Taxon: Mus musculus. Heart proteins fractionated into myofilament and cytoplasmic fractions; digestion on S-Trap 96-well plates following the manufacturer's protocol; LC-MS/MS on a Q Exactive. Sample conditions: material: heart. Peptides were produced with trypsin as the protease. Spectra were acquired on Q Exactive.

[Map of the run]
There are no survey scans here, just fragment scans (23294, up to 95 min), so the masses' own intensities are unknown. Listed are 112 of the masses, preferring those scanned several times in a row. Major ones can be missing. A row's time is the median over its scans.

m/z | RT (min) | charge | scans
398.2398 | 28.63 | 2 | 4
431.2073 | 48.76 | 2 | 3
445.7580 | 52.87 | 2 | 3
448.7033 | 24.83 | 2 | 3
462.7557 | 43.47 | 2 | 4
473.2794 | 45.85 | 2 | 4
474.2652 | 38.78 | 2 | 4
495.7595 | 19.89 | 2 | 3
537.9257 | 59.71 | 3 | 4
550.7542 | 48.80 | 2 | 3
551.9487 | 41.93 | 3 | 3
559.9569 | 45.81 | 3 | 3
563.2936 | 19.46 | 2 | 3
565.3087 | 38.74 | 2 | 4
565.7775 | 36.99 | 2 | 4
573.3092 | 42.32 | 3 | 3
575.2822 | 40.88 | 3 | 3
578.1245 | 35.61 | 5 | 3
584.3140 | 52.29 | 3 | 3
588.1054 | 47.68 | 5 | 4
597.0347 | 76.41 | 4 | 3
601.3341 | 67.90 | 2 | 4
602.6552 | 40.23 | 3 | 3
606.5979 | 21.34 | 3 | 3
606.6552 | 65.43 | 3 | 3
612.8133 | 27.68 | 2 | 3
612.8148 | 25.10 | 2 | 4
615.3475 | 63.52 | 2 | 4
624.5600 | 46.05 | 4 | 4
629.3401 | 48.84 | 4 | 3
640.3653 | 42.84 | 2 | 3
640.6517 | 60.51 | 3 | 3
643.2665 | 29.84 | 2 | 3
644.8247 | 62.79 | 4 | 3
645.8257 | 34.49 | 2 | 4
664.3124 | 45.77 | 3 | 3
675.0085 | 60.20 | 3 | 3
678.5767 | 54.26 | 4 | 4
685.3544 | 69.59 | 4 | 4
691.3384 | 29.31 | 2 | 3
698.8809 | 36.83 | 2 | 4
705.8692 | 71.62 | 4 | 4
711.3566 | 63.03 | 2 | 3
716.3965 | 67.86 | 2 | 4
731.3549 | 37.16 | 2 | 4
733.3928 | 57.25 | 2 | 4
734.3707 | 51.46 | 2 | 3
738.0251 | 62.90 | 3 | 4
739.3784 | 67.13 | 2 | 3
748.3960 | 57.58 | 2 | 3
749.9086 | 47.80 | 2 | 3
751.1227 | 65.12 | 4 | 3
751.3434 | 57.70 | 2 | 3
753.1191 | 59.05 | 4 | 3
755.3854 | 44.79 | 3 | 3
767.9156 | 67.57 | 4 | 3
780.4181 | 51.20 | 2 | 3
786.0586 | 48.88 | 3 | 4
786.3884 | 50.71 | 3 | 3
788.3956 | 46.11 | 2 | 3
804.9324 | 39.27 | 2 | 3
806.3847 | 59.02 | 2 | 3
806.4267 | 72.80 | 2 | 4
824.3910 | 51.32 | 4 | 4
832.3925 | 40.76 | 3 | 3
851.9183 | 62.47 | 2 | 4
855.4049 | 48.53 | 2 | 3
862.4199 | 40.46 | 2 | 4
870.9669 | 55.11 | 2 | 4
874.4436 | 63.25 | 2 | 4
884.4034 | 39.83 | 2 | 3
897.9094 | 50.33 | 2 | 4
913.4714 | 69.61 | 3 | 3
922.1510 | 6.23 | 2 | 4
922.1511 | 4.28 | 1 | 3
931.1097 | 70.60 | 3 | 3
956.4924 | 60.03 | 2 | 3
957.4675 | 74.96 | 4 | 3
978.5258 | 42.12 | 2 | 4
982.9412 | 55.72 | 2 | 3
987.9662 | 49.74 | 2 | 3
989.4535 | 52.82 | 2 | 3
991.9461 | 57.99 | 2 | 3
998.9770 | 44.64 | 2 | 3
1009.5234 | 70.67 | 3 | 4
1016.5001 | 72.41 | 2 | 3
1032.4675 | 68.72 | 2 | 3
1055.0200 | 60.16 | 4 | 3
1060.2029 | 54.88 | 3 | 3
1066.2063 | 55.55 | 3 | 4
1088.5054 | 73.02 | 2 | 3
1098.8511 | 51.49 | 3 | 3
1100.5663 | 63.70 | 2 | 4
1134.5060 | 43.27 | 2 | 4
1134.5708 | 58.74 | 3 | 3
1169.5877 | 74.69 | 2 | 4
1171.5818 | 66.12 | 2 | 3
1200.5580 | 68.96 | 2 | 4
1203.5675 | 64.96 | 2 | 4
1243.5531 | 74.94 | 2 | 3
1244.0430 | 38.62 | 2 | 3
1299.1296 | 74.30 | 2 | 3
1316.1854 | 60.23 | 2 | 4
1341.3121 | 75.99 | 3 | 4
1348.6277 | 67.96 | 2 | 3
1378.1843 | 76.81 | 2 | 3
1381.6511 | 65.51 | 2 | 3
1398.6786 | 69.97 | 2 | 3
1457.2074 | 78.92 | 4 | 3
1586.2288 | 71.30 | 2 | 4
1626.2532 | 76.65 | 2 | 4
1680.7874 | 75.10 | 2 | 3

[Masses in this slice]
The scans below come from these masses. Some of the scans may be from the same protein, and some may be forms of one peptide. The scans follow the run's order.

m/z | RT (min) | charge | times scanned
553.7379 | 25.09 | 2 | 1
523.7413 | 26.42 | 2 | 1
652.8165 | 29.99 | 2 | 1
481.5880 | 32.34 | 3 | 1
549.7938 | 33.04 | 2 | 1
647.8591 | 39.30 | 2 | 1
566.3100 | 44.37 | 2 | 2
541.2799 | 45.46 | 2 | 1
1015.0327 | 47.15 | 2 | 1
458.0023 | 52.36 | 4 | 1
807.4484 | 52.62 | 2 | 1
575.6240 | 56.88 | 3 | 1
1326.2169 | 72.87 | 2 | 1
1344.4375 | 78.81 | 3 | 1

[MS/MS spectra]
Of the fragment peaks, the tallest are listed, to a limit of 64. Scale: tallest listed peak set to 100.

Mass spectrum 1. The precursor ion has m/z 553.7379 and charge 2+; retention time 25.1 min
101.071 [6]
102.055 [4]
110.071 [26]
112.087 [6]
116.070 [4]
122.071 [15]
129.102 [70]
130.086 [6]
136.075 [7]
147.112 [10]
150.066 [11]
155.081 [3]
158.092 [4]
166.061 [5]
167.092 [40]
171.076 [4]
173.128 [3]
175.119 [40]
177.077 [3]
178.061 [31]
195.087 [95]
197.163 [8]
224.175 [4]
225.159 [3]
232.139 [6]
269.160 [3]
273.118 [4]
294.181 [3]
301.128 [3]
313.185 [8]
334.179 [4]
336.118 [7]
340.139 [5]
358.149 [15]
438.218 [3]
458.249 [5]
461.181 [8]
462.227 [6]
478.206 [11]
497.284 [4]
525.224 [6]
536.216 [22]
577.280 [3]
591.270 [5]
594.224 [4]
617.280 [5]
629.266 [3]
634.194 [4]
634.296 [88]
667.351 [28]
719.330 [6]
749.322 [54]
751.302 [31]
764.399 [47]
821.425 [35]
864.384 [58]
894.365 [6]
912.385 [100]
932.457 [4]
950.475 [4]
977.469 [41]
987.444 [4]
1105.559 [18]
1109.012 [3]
Fragment ions: 175.119 y1, 478.206 y4, 577.280 y5, 634.296 y6, 749.322 y7, 912.385 y8, 525.224 y9^2, 195.087 b2, 358.149 b3, 629.266 b6, 158.092 y1-NH3, 273.118 y2-NH3, 461.181 y4-NH3, 177.077 b2-H2O, 340.139 b3-H2O, 167.092 a2, 301.128 int. HY, 336.118 int. YDG, 110.071 immonium H, 112.087 immonium R-NH3, 136.075 immonium Y
Peptide candidates:
1. GHYDGVGMDR (confidence 0.99)
From: Nebulin-related-anchoring protein (Nrap, Q80XB4)

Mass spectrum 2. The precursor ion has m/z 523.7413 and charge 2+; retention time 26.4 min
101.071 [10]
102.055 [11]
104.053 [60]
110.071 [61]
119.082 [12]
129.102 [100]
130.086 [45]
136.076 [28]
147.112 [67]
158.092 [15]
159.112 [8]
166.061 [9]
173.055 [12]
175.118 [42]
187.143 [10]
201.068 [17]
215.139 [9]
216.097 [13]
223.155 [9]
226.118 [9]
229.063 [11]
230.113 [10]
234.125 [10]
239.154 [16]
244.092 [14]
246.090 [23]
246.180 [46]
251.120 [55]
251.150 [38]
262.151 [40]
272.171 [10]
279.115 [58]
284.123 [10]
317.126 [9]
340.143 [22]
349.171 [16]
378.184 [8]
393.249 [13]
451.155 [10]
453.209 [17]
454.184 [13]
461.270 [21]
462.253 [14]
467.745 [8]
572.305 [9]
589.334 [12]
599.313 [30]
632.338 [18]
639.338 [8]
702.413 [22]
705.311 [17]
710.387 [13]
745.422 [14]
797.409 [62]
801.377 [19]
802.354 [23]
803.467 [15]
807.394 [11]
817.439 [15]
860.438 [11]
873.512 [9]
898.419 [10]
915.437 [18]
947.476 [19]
Fragment ions: 147.112 y1, 349.171 y3, 462.253 y4, 599.313 y5, 915.437 y8, 246.090 b2, 317.126 b3, 129.102 y1-H2O, 130.086 y1-NH3, 229.063 b2-NH3, 340.143 int. AMH, 453.209 int. HLSD, 454.184 int. NAMH, 104.053 immonium M, 110.071 immonium H
Peptide candidates:
1. MNAMHLSDK (confidence 0.99)
From: Nebulin-related-anchoring protein (Nrap, Q80XB4)

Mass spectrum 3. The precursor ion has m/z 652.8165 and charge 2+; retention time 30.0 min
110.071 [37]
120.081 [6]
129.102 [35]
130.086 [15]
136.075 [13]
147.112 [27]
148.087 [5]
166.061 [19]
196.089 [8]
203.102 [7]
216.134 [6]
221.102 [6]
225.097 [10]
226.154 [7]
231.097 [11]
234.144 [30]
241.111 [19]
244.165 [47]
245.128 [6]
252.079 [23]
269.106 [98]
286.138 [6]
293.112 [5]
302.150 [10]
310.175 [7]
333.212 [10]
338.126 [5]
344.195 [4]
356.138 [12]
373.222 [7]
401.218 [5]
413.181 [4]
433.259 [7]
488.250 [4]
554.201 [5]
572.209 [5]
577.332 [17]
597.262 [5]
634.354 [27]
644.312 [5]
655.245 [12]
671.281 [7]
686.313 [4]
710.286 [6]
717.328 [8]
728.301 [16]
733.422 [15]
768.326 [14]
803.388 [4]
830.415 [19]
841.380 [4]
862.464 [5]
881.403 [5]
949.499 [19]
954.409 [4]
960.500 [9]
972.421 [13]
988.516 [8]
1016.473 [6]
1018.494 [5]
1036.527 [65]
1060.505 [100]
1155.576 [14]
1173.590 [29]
Fragment ions: 147.112 y1, 234.144 y2, 333.212 y3, 577.332 y5, 634.354 y6, 733.422 y7, 862.464 y8, 949.499 y9, 1036.527 y10, 1173.590 y11, 269.106 b2, 356.138 b3, 572.209 b5, 671.281 b6, 728.301 b7, 413.181 b8^2, 972.421 b9, 129.102 y1-H2O, 130.086 y1-NH3, 216.134 y2-H2O, 1155.576 y11-H2O, 338.126 b3-H2O, 554.201 b5-H2O, 710.286 b7-H2O, 954.409 b9-H2O, 241.111 a2, 225.097 int. HS, 245.128 int. PF, 286.138 int. EVG, 302.150 int. GPF, 344.195 int. PFV, 401.218 int. VGPF, 110.071 immonium H, 120.081 immonium F
Peptide candidates:
1. MHSSEVGPFVSK (confidence 0.99)
From: Methylglutaconyl-CoA hydratase, mitochondrial (Auh, Q9JLZ3)

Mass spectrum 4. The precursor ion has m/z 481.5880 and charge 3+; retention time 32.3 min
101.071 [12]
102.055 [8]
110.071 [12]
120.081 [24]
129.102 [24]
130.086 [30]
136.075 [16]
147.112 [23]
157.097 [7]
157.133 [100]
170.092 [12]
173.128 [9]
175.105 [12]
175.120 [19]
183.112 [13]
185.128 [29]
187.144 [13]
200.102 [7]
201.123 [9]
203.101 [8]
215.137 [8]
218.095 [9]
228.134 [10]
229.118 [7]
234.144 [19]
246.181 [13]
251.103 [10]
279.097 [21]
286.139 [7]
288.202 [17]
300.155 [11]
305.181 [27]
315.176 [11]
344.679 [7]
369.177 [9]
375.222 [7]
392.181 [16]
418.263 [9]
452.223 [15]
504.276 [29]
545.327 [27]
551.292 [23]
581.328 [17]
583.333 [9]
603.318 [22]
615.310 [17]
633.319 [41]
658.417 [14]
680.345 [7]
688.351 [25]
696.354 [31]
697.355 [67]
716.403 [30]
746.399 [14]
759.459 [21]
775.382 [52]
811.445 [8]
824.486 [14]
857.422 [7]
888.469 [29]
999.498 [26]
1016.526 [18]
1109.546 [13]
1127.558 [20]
Fragment ions: 175.120 y1, 452.223 y3, 551.292 y4, 688.351 y5, 344.679 y5^2, 775.382 y6, 888.469 y7, 1016.526 y8, 228.134 b2, 999.498 y8-NH3, 1127.558 y9-NH3, 101.071 immonium Q, 110.071 immonium H, 136.075 immonium Y
Peptide candidates:
1. INAQQLSHVNYR (confidence 0.99)
From: Nebulin-related-anchoring protein (Nrap, Q80XB4)

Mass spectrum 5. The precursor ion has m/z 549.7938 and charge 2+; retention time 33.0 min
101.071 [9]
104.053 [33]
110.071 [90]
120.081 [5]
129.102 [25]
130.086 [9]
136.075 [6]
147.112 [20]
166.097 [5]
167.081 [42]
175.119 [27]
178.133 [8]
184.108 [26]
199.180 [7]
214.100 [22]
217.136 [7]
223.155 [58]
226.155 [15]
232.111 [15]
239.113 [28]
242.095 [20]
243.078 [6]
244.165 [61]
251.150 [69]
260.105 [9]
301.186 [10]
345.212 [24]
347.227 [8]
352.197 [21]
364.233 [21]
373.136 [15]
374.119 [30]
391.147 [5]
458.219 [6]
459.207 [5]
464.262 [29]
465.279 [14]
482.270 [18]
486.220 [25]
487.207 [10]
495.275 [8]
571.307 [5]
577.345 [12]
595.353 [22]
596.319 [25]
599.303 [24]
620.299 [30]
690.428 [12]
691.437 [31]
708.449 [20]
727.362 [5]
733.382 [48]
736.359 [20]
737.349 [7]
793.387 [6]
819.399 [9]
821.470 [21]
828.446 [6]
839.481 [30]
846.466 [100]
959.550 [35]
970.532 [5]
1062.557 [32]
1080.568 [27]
Fragment ions: 147.112 y1, 244.165 y2, 345.212 y3, 482.270 y4, 595.353 y5, 708.449 y6, 839.481 y7, 970.532 y8, 260.105 b2, 391.147 b3, 129.102 y1-H2O, 130.086 y1-NH3, 226.155 y2-H2O, 464.262 y4-H2O, 577.345 y5-H2O, 690.428 y6-H2O, 821.470 y7-H2O, 242.095 b2-H2O, 243.078 b2-NH3, 373.136 b3-H2O, 374.119 b3-NH3, 486.220 b4-H2O, 487.207 b4-NH3, 599.303 b5-H2O, 736.359 b6-H2O, 737.349 b6-NH3, 101.071 a1, 232.111 a2, 239.113 int. HT, 352.197 int. IHT, 465.279 int. LIHT, 495.275 int. MLIH, 104.053 immonium M, 110.071 immonium H
Peptide candidates:
1. QMMLIHTPK (confidence 0.99)
From: ATP synthase F(0) complex subunit a (Mtatp6, P00848)
Probably mixed in: HLIIGVSSDR (2+), giving 175.119 y1, 251.150 b2, 364.233 b3, 620.299 y6, 733.382 y7, 846.466 y8, 959.550 y9

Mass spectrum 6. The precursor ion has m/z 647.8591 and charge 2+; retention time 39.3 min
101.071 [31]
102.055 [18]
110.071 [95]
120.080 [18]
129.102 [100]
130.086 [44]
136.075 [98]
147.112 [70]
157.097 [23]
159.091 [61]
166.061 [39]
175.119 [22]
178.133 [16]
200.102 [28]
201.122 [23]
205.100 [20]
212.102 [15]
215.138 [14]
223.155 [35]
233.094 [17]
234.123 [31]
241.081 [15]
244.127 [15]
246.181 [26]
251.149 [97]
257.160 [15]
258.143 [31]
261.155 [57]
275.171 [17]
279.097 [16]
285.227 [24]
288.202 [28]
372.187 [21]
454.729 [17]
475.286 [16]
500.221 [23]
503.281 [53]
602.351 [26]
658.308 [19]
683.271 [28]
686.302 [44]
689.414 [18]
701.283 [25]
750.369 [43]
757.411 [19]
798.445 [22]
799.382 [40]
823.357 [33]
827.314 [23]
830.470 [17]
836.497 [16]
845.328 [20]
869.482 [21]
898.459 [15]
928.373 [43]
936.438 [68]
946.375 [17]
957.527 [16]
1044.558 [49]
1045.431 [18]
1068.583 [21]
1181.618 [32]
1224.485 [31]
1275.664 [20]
Fragment ions: 147.112 y1, 246.181 y2, 957.527 y7, 1044.558 y8, 1181.618 y9, 251.149 b2, 750.369 b6, 936.438 b7, 129.102 y1-H2O, 130.086 y1-NH3, 223.155 a2, 500.221 int. HSFQ, 101.071 immonium Q, 110.071 immonium H, 120.080 immonium F, 159.091 immonium W
Peptide candidates:
1. LHSFQHWLVK (confidence 0.99)
From: ATP synthase F(0) complex subunit a (Mtatp6, P00848)

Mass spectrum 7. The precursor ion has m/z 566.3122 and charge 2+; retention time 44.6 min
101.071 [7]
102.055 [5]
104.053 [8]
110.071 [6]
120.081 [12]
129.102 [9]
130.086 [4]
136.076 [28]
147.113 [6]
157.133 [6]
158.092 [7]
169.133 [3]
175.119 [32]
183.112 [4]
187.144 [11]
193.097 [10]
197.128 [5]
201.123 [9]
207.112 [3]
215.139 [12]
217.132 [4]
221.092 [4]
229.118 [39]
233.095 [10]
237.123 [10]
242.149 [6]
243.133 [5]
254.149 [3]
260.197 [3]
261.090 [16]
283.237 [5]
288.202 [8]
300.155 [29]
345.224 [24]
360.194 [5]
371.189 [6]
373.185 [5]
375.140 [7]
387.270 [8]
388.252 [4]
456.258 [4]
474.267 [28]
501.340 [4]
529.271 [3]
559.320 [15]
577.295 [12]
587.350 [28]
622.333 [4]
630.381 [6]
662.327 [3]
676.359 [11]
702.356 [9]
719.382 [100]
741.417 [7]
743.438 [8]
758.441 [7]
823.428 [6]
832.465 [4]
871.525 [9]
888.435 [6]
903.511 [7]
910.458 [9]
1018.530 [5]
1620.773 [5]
Fragment ions: 175.119 y1, 622.333 y5, 719.382 y6, 360.194 y6^2, 832.465 y7, 903.511 y8, 1018.530 y9, 229.118 b2, 300.155 b3, 158.092 y1-NH3, 702.356 y6-NH3, 201.123 a2, 373.185 int. PFQ, 101.071 immonium Q, 120.081 immonium F
Peptide candidates:
1. LDAIPFQTAR (confidence 0.95)
From: Nebulin-related-anchoring protein (Nrap, Q80XB4)
Probably mixed in: MELQEIQLK (2+), giving 147.113 y1, 260.197 y2, 261.090 b2, 388.252 y3, 501.340 y4, 630.381 y5, 758.441 y6, 871.525 y7

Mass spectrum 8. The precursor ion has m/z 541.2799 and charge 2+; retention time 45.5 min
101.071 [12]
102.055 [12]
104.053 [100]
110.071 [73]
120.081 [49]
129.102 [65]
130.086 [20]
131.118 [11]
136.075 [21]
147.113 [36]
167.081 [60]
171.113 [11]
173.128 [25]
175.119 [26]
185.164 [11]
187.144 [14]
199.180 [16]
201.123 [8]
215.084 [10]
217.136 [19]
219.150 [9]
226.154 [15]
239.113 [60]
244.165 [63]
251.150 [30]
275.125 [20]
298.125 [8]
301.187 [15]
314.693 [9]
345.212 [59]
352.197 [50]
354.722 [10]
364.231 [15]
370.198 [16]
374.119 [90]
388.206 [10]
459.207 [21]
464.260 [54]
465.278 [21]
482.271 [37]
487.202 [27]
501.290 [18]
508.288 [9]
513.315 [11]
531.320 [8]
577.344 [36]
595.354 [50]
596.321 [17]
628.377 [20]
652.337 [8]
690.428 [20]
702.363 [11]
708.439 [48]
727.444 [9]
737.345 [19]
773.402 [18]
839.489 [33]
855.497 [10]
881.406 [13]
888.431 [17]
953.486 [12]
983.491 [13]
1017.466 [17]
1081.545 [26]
Relative to scan 5, this peptide measures about 17.03 Da lighter. Recurring here: scan 5's y1, y2, y3, y4, y5 and y6. Moved by the same mass: scan 5's b3 to 374.119.
Fragment ions: 147.113 y1, 244.165 y2, 345.212 y3, 482.271 y4, 595.354 y5, 708.439 y6, 354.722 y6^2, 374.119 b3, 487.202 b4, 737.345 b6, 129.102 y1-H2O, 130.086 y1-NH3, 226.154 y2-H2O, 464.260 y4-H2O, 577.344 y5-H2O, 690.428 y6-H2O, 953.486 y8-NH3, 215.084 a2, 459.207 a4, 1081.545 prec, 239.113 int. HT, 251.150 int. IH, 352.197 int. IHT, 364.231 int. LIH, 465.278 int. LIHT, 101.071 immonium Q, 104.053 immonium M, 110.071 immonium H
Peptide candidates:
1. (pyro)-QMMLIHTPK (confidence 0.99)
From: ATP synthase F(0) complex subunit a (Mtatp6, P00848)
Probably mixed in: HHLIINEATLEDAGHYAVR (4+), giving 175.119 y1, 275.125 b2, 388.206 b3, 501.290 b4, 508.288 y4, 702.363 y6, 773.402 y7, 888.431 y8, 1017.466 y9

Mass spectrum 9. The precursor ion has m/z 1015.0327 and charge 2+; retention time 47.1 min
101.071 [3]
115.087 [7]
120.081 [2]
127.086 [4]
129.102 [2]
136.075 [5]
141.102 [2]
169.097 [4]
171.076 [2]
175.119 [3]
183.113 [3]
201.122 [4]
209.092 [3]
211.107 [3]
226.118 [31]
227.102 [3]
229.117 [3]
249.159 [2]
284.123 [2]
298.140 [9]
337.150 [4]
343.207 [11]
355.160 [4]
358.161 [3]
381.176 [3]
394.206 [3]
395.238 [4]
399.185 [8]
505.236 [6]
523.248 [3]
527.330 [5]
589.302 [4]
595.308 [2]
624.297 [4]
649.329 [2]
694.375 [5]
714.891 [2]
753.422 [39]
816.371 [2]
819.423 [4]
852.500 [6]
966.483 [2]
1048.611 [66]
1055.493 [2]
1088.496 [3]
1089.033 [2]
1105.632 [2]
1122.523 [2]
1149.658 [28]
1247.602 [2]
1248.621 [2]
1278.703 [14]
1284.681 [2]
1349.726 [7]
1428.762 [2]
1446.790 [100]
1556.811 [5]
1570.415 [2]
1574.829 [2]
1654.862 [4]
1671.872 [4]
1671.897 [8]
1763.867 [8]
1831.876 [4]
Fragment ions: 175.119 y1, 343.207 y3, 527.330 y5, 753.422 y7, 852.500 y8, 1048.611 y10, 1149.658 y11, 1278.703 y12, 1349.726 y13, 1446.790 y14, 1574.829 y15, 1671.897 y16, 229.117 b2, 358.161 b3, 1428.762 y14-H2O, 714.891 y14-H2O^2, 1654.862 y16-NH3, 211.107 b2-H2O, 201.122 a2, 141.102 int. PA-CO, 169.097 int. PA, 209.092 int. EP-H2O, 226.118 int. PQ, 227.102 int. EP, 298.140 int. PAE, 337.150 int. EPQ-H2O, 355.160 int. EPQ, 394.206 int. PQPA, 399.185 int. PAET, 523.248 int. PQPAE, 595.308 int. PAETPV, 624.297 int. PQPAET, 101.071 immonium Q
Peptide candidates:
1. EVEPQPAETPVVPEAIPAR (confidence 0.99)
From: ADAMTS-like 5 (Adamtsl5, D3Z689)

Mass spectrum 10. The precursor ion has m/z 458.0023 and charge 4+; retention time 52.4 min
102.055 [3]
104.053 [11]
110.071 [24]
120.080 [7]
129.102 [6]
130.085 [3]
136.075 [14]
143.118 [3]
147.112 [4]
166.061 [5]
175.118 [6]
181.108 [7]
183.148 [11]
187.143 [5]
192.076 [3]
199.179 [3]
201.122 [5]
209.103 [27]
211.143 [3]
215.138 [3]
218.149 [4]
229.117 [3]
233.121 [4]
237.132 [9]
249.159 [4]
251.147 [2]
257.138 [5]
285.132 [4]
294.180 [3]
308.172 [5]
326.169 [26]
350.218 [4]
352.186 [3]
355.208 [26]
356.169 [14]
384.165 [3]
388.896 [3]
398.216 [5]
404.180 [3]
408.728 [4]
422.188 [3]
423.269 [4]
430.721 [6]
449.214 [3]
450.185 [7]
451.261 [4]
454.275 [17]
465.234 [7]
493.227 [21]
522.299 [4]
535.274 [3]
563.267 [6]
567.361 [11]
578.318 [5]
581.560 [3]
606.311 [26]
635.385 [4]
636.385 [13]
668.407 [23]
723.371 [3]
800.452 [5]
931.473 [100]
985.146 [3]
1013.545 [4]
Fragment ions: 147.112 y1, 218.149 y2, 355.208 y3, 454.275 y4, 567.361 y5, 668.407 y6, 1013.545 y9, 209.103 b2, 356.169 b3, 493.227 b4, 606.311 b5, 352.186 b6^2, 408.728 b7^2, 931.473 b8, 129.102 y1-H2O, 130.085 y1-NH3, 201.122 y2-NH3, 181.108 a2, 465.234 a4, 578.318 a5, 183.148 int. LP-CO, 187.143 int. TL-CO, 211.143 int. LP, 215.138 int. TL, 229.117 int. LD, 237.132 int. VH, 251.147 int. HL, 257.138 int. HF-CO, 285.132 int. HF, 308.172 int. VHA, 326.169 int. PLD, 350.218 int. LVH, 398.216 int. FHL, 535.274 int. HFHL, 104.053 immonium M, 110.071 immonium H, 120.080 immonium F
Peptide candidates:
1. AHFHLPLDMVTLVHAK (confidence 0.99)
From: Nebulin-related-anchoring protein (Nrap, Q80XB4)

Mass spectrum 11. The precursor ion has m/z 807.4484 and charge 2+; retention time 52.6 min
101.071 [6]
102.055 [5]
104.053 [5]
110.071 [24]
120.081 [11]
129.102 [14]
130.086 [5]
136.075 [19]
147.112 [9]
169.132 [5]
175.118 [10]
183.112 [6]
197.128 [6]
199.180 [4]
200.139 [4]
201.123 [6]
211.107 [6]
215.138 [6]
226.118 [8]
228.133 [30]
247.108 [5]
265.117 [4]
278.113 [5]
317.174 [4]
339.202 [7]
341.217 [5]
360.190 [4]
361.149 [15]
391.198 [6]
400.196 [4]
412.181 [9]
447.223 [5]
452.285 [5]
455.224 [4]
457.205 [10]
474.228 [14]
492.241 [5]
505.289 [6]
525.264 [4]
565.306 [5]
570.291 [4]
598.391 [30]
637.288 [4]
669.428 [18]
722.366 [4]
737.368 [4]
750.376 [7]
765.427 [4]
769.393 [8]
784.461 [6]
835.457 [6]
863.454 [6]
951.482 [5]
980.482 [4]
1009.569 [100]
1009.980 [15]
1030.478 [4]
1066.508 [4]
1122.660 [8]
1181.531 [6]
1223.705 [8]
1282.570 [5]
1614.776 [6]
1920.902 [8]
Fragment ions: 147.112 y1, 598.391 y5, 669.428 y6, 784.461 y7, 1009.569 y9, 505.289 y9^2, 1122.660 y10, 1223.705 y11, 228.133 b2, 391.198 b3, 492.241 b4, 129.102 y1-H2O, 130.086 y1-NH3, 211.107 b2-NH3, 474.228 b4-H2O, 200.139 a2, 197.128 int. TL-H2O, 215.138 int. TL, 226.118 int. PQ, 247.108 int. YT-H2O, 265.117 int. YT, 278.113 int. NY, 339.202 int. LPQ, 412.181 int. PQDA, 452.285 int. PQLL, 101.071 immonium Q, 136.075 immonium Y
Peptide candidates:
1. LNYTLPQDAPQLLK (confidence 0.99)
From: Nebulin-related-anchoring protein (Nrap, Q80XB4)

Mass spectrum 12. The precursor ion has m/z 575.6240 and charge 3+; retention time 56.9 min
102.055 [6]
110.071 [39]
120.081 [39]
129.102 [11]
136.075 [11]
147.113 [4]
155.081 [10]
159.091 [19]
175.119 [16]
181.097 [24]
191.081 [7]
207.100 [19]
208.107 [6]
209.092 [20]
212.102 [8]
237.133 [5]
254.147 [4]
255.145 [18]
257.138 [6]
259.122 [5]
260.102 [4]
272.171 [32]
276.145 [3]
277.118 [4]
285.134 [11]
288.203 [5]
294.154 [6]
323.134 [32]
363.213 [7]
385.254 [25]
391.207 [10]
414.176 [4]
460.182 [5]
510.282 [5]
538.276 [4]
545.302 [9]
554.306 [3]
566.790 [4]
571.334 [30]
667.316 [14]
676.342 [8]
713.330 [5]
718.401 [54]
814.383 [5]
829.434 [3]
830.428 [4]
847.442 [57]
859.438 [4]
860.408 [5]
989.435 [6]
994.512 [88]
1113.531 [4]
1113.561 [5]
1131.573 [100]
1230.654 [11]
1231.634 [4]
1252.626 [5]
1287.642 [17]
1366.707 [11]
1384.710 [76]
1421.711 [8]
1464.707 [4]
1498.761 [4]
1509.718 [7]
Fragment ions: 175.119 y1, 272.171 y2, 385.254 y3, 571.334 y4, 718.401 y5, 847.442 y6, 994.512 y7, 1131.573 y8, 1384.710 y11, 1498.761 y12, 255.145 y2-NH3, 554.306 y4-NH3, 829.434 y6-H2O, 830.428 y6-NH3, 1113.561 y8-H2O, 1366.707 y11-H2O, 209.092 b2-H2O, 323.134 b3-H2O, 713.330 b7-H2O, 860.408 b8-H2O, 989.435 b9-H2O, 102.055 a1, 155.081 int. PG, 212.102 int. PN, 237.133 int. VH, 254.147 int. PGV, 257.138 int. HF-CO, 277.118 int. FE, 285.134 int. HF, 294.154 int. GVH, 391.207 int. PGVH, 414.176 int. HFE, 538.276 int. PGVHF, 667.316 int. PGVHFE, 110.071 immonium H, 120.081 immonium F, 159.091 immonium W
Peptide candidates:
1. EPNPGVHFEFWLPR (confidence 0.99)
From: ADAMTS-like 5 (Adamtsl5, D3Z689)

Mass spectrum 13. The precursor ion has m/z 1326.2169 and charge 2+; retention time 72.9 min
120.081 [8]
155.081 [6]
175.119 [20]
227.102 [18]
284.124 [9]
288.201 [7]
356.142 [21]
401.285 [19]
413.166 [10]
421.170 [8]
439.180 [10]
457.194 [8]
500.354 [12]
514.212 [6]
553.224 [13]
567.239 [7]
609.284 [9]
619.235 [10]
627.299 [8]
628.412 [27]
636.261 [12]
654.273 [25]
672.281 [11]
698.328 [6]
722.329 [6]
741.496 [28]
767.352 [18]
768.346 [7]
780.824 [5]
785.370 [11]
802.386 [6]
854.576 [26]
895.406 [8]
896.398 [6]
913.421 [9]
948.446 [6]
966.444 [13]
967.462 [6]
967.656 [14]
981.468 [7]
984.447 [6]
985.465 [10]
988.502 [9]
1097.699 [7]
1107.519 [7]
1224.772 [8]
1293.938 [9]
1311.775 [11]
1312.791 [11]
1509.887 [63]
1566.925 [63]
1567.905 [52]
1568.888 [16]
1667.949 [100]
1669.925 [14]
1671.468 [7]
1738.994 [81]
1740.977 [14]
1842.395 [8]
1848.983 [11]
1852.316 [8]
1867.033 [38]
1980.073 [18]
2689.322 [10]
Fragment ions: 175.119 y1, 288.201 y2, 401.285 y3, 500.354 y4, 628.412 y5, 741.496 y6, 854.576 y7, 967.656 y8, 1224.772 y10, 1311.775 y11, 1509.887 y13, 1566.925 y14, 1667.949 y15, 1738.994 y16, 1867.033 y17, 672.281 b7, 785.370 b8, 913.421 b9, 984.447 b10, 553.224 b6-H2O, 654.273 b7-H2O, 767.352 b8-H2O, 895.406 b9-H2O, 896.398 b9-NH3, 966.444 b10-H2O, 155.081 int. GP, 227.102 int. PE, 284.124 int. GPE, 356.142 int. PEE, 413.166 int. GPEE, 457.194 int. PEET, 698.328 int. PEETLQ
Peptide candidates:
1. SAGPEETLQATGPTSQELLLQVLLR (confidence 0.99)
From: ADAMTS-like 5 (Adamtsl5, D3Z689)

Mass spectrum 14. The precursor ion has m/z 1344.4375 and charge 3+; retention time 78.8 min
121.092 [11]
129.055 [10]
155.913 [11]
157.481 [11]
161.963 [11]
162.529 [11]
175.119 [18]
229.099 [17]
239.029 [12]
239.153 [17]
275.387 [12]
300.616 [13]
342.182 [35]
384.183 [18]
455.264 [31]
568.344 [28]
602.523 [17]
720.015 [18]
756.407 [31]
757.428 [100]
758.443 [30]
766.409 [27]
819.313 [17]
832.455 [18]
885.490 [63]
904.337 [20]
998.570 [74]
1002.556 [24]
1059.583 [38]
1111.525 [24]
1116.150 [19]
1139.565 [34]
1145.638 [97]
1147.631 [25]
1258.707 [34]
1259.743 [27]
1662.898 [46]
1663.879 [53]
Fragment ions: 175.119 y1, 757.428 y7, 885.490 y8, 998.570 y9, 1145.638 y10, 1258.707 y11, 756.407 b7, 1139.565 b11, 1662.898 b16, 1002.556 b19^2, 766.409 b15-H2O^2, 229.099 int. PM, 342.182 int. IPM, 384.183 int. PQGT, 455.264 int. LIPM, 568.344 int. PMLII
Peptide candidates:
1. SSLAHFLPQGTPISLIPMLIIIETISLFIQPMALAVR (confidence 0.90)
From: ATP synthase F(0) complex subunit a (Mtatp6, P00848)

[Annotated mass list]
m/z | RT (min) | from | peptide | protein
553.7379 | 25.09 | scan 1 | GHYDGVGMDR | Nrap
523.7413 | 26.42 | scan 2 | MNAMHLSDK | Nrap
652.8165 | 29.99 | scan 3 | MHSSEVGPFVSK | Auh
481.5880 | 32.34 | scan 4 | INAQQLSHVNYR | Nrap
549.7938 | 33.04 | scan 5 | QMMLIHTPK | Mtatp6
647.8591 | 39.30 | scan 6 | LHSFQHWLVK | Mtatp6
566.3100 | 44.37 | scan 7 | LDAIPFQTAR | Nrap
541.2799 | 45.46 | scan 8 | (pyro)-QMMLIHTPK | Mtatp6
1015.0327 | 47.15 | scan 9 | EVEPQPAETPVVPEAIPAR | Adamtsl5
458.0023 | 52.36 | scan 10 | AHFHLPLDMVTLVHAK | Nrap
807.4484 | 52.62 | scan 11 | LNYTLPQDAPQLLK | Nrap
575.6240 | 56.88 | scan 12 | EPNPGVHFEFWLPR | Adamtsl5
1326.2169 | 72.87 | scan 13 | SAGPEETLQATGPTSQELLLQVLLR | Adamtsl5
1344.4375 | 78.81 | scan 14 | SSLAHFLPQGTPISLIPMLIIIETISLFIQPMALAVR | Mtatp6

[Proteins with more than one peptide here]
- Scans 1, 2, 4, 7, 10 and 11: 6 peptides of Nebulin-related-anchoring protein (Nrap, Q80XB4). These scans cover residues 415-424, 499-510, 518-531, 1109-1124, 1502-1510 and 1528-1537 of its 1728 residues.
- Scans 5, 6, 8 and 14: 3 peptides of ATP synthase F(0) complex subunit a (Mtatp6, P00848). These scans cover residues 42-51, 56-64 and 123-159 of its 226 residues.
- Scans 9, 12 and 13: 3 peptides of ADAMTS-like 5 (Adamtsl5, D3Z689). These scans cover residues 275-313 and 337-355 of its 485 residues.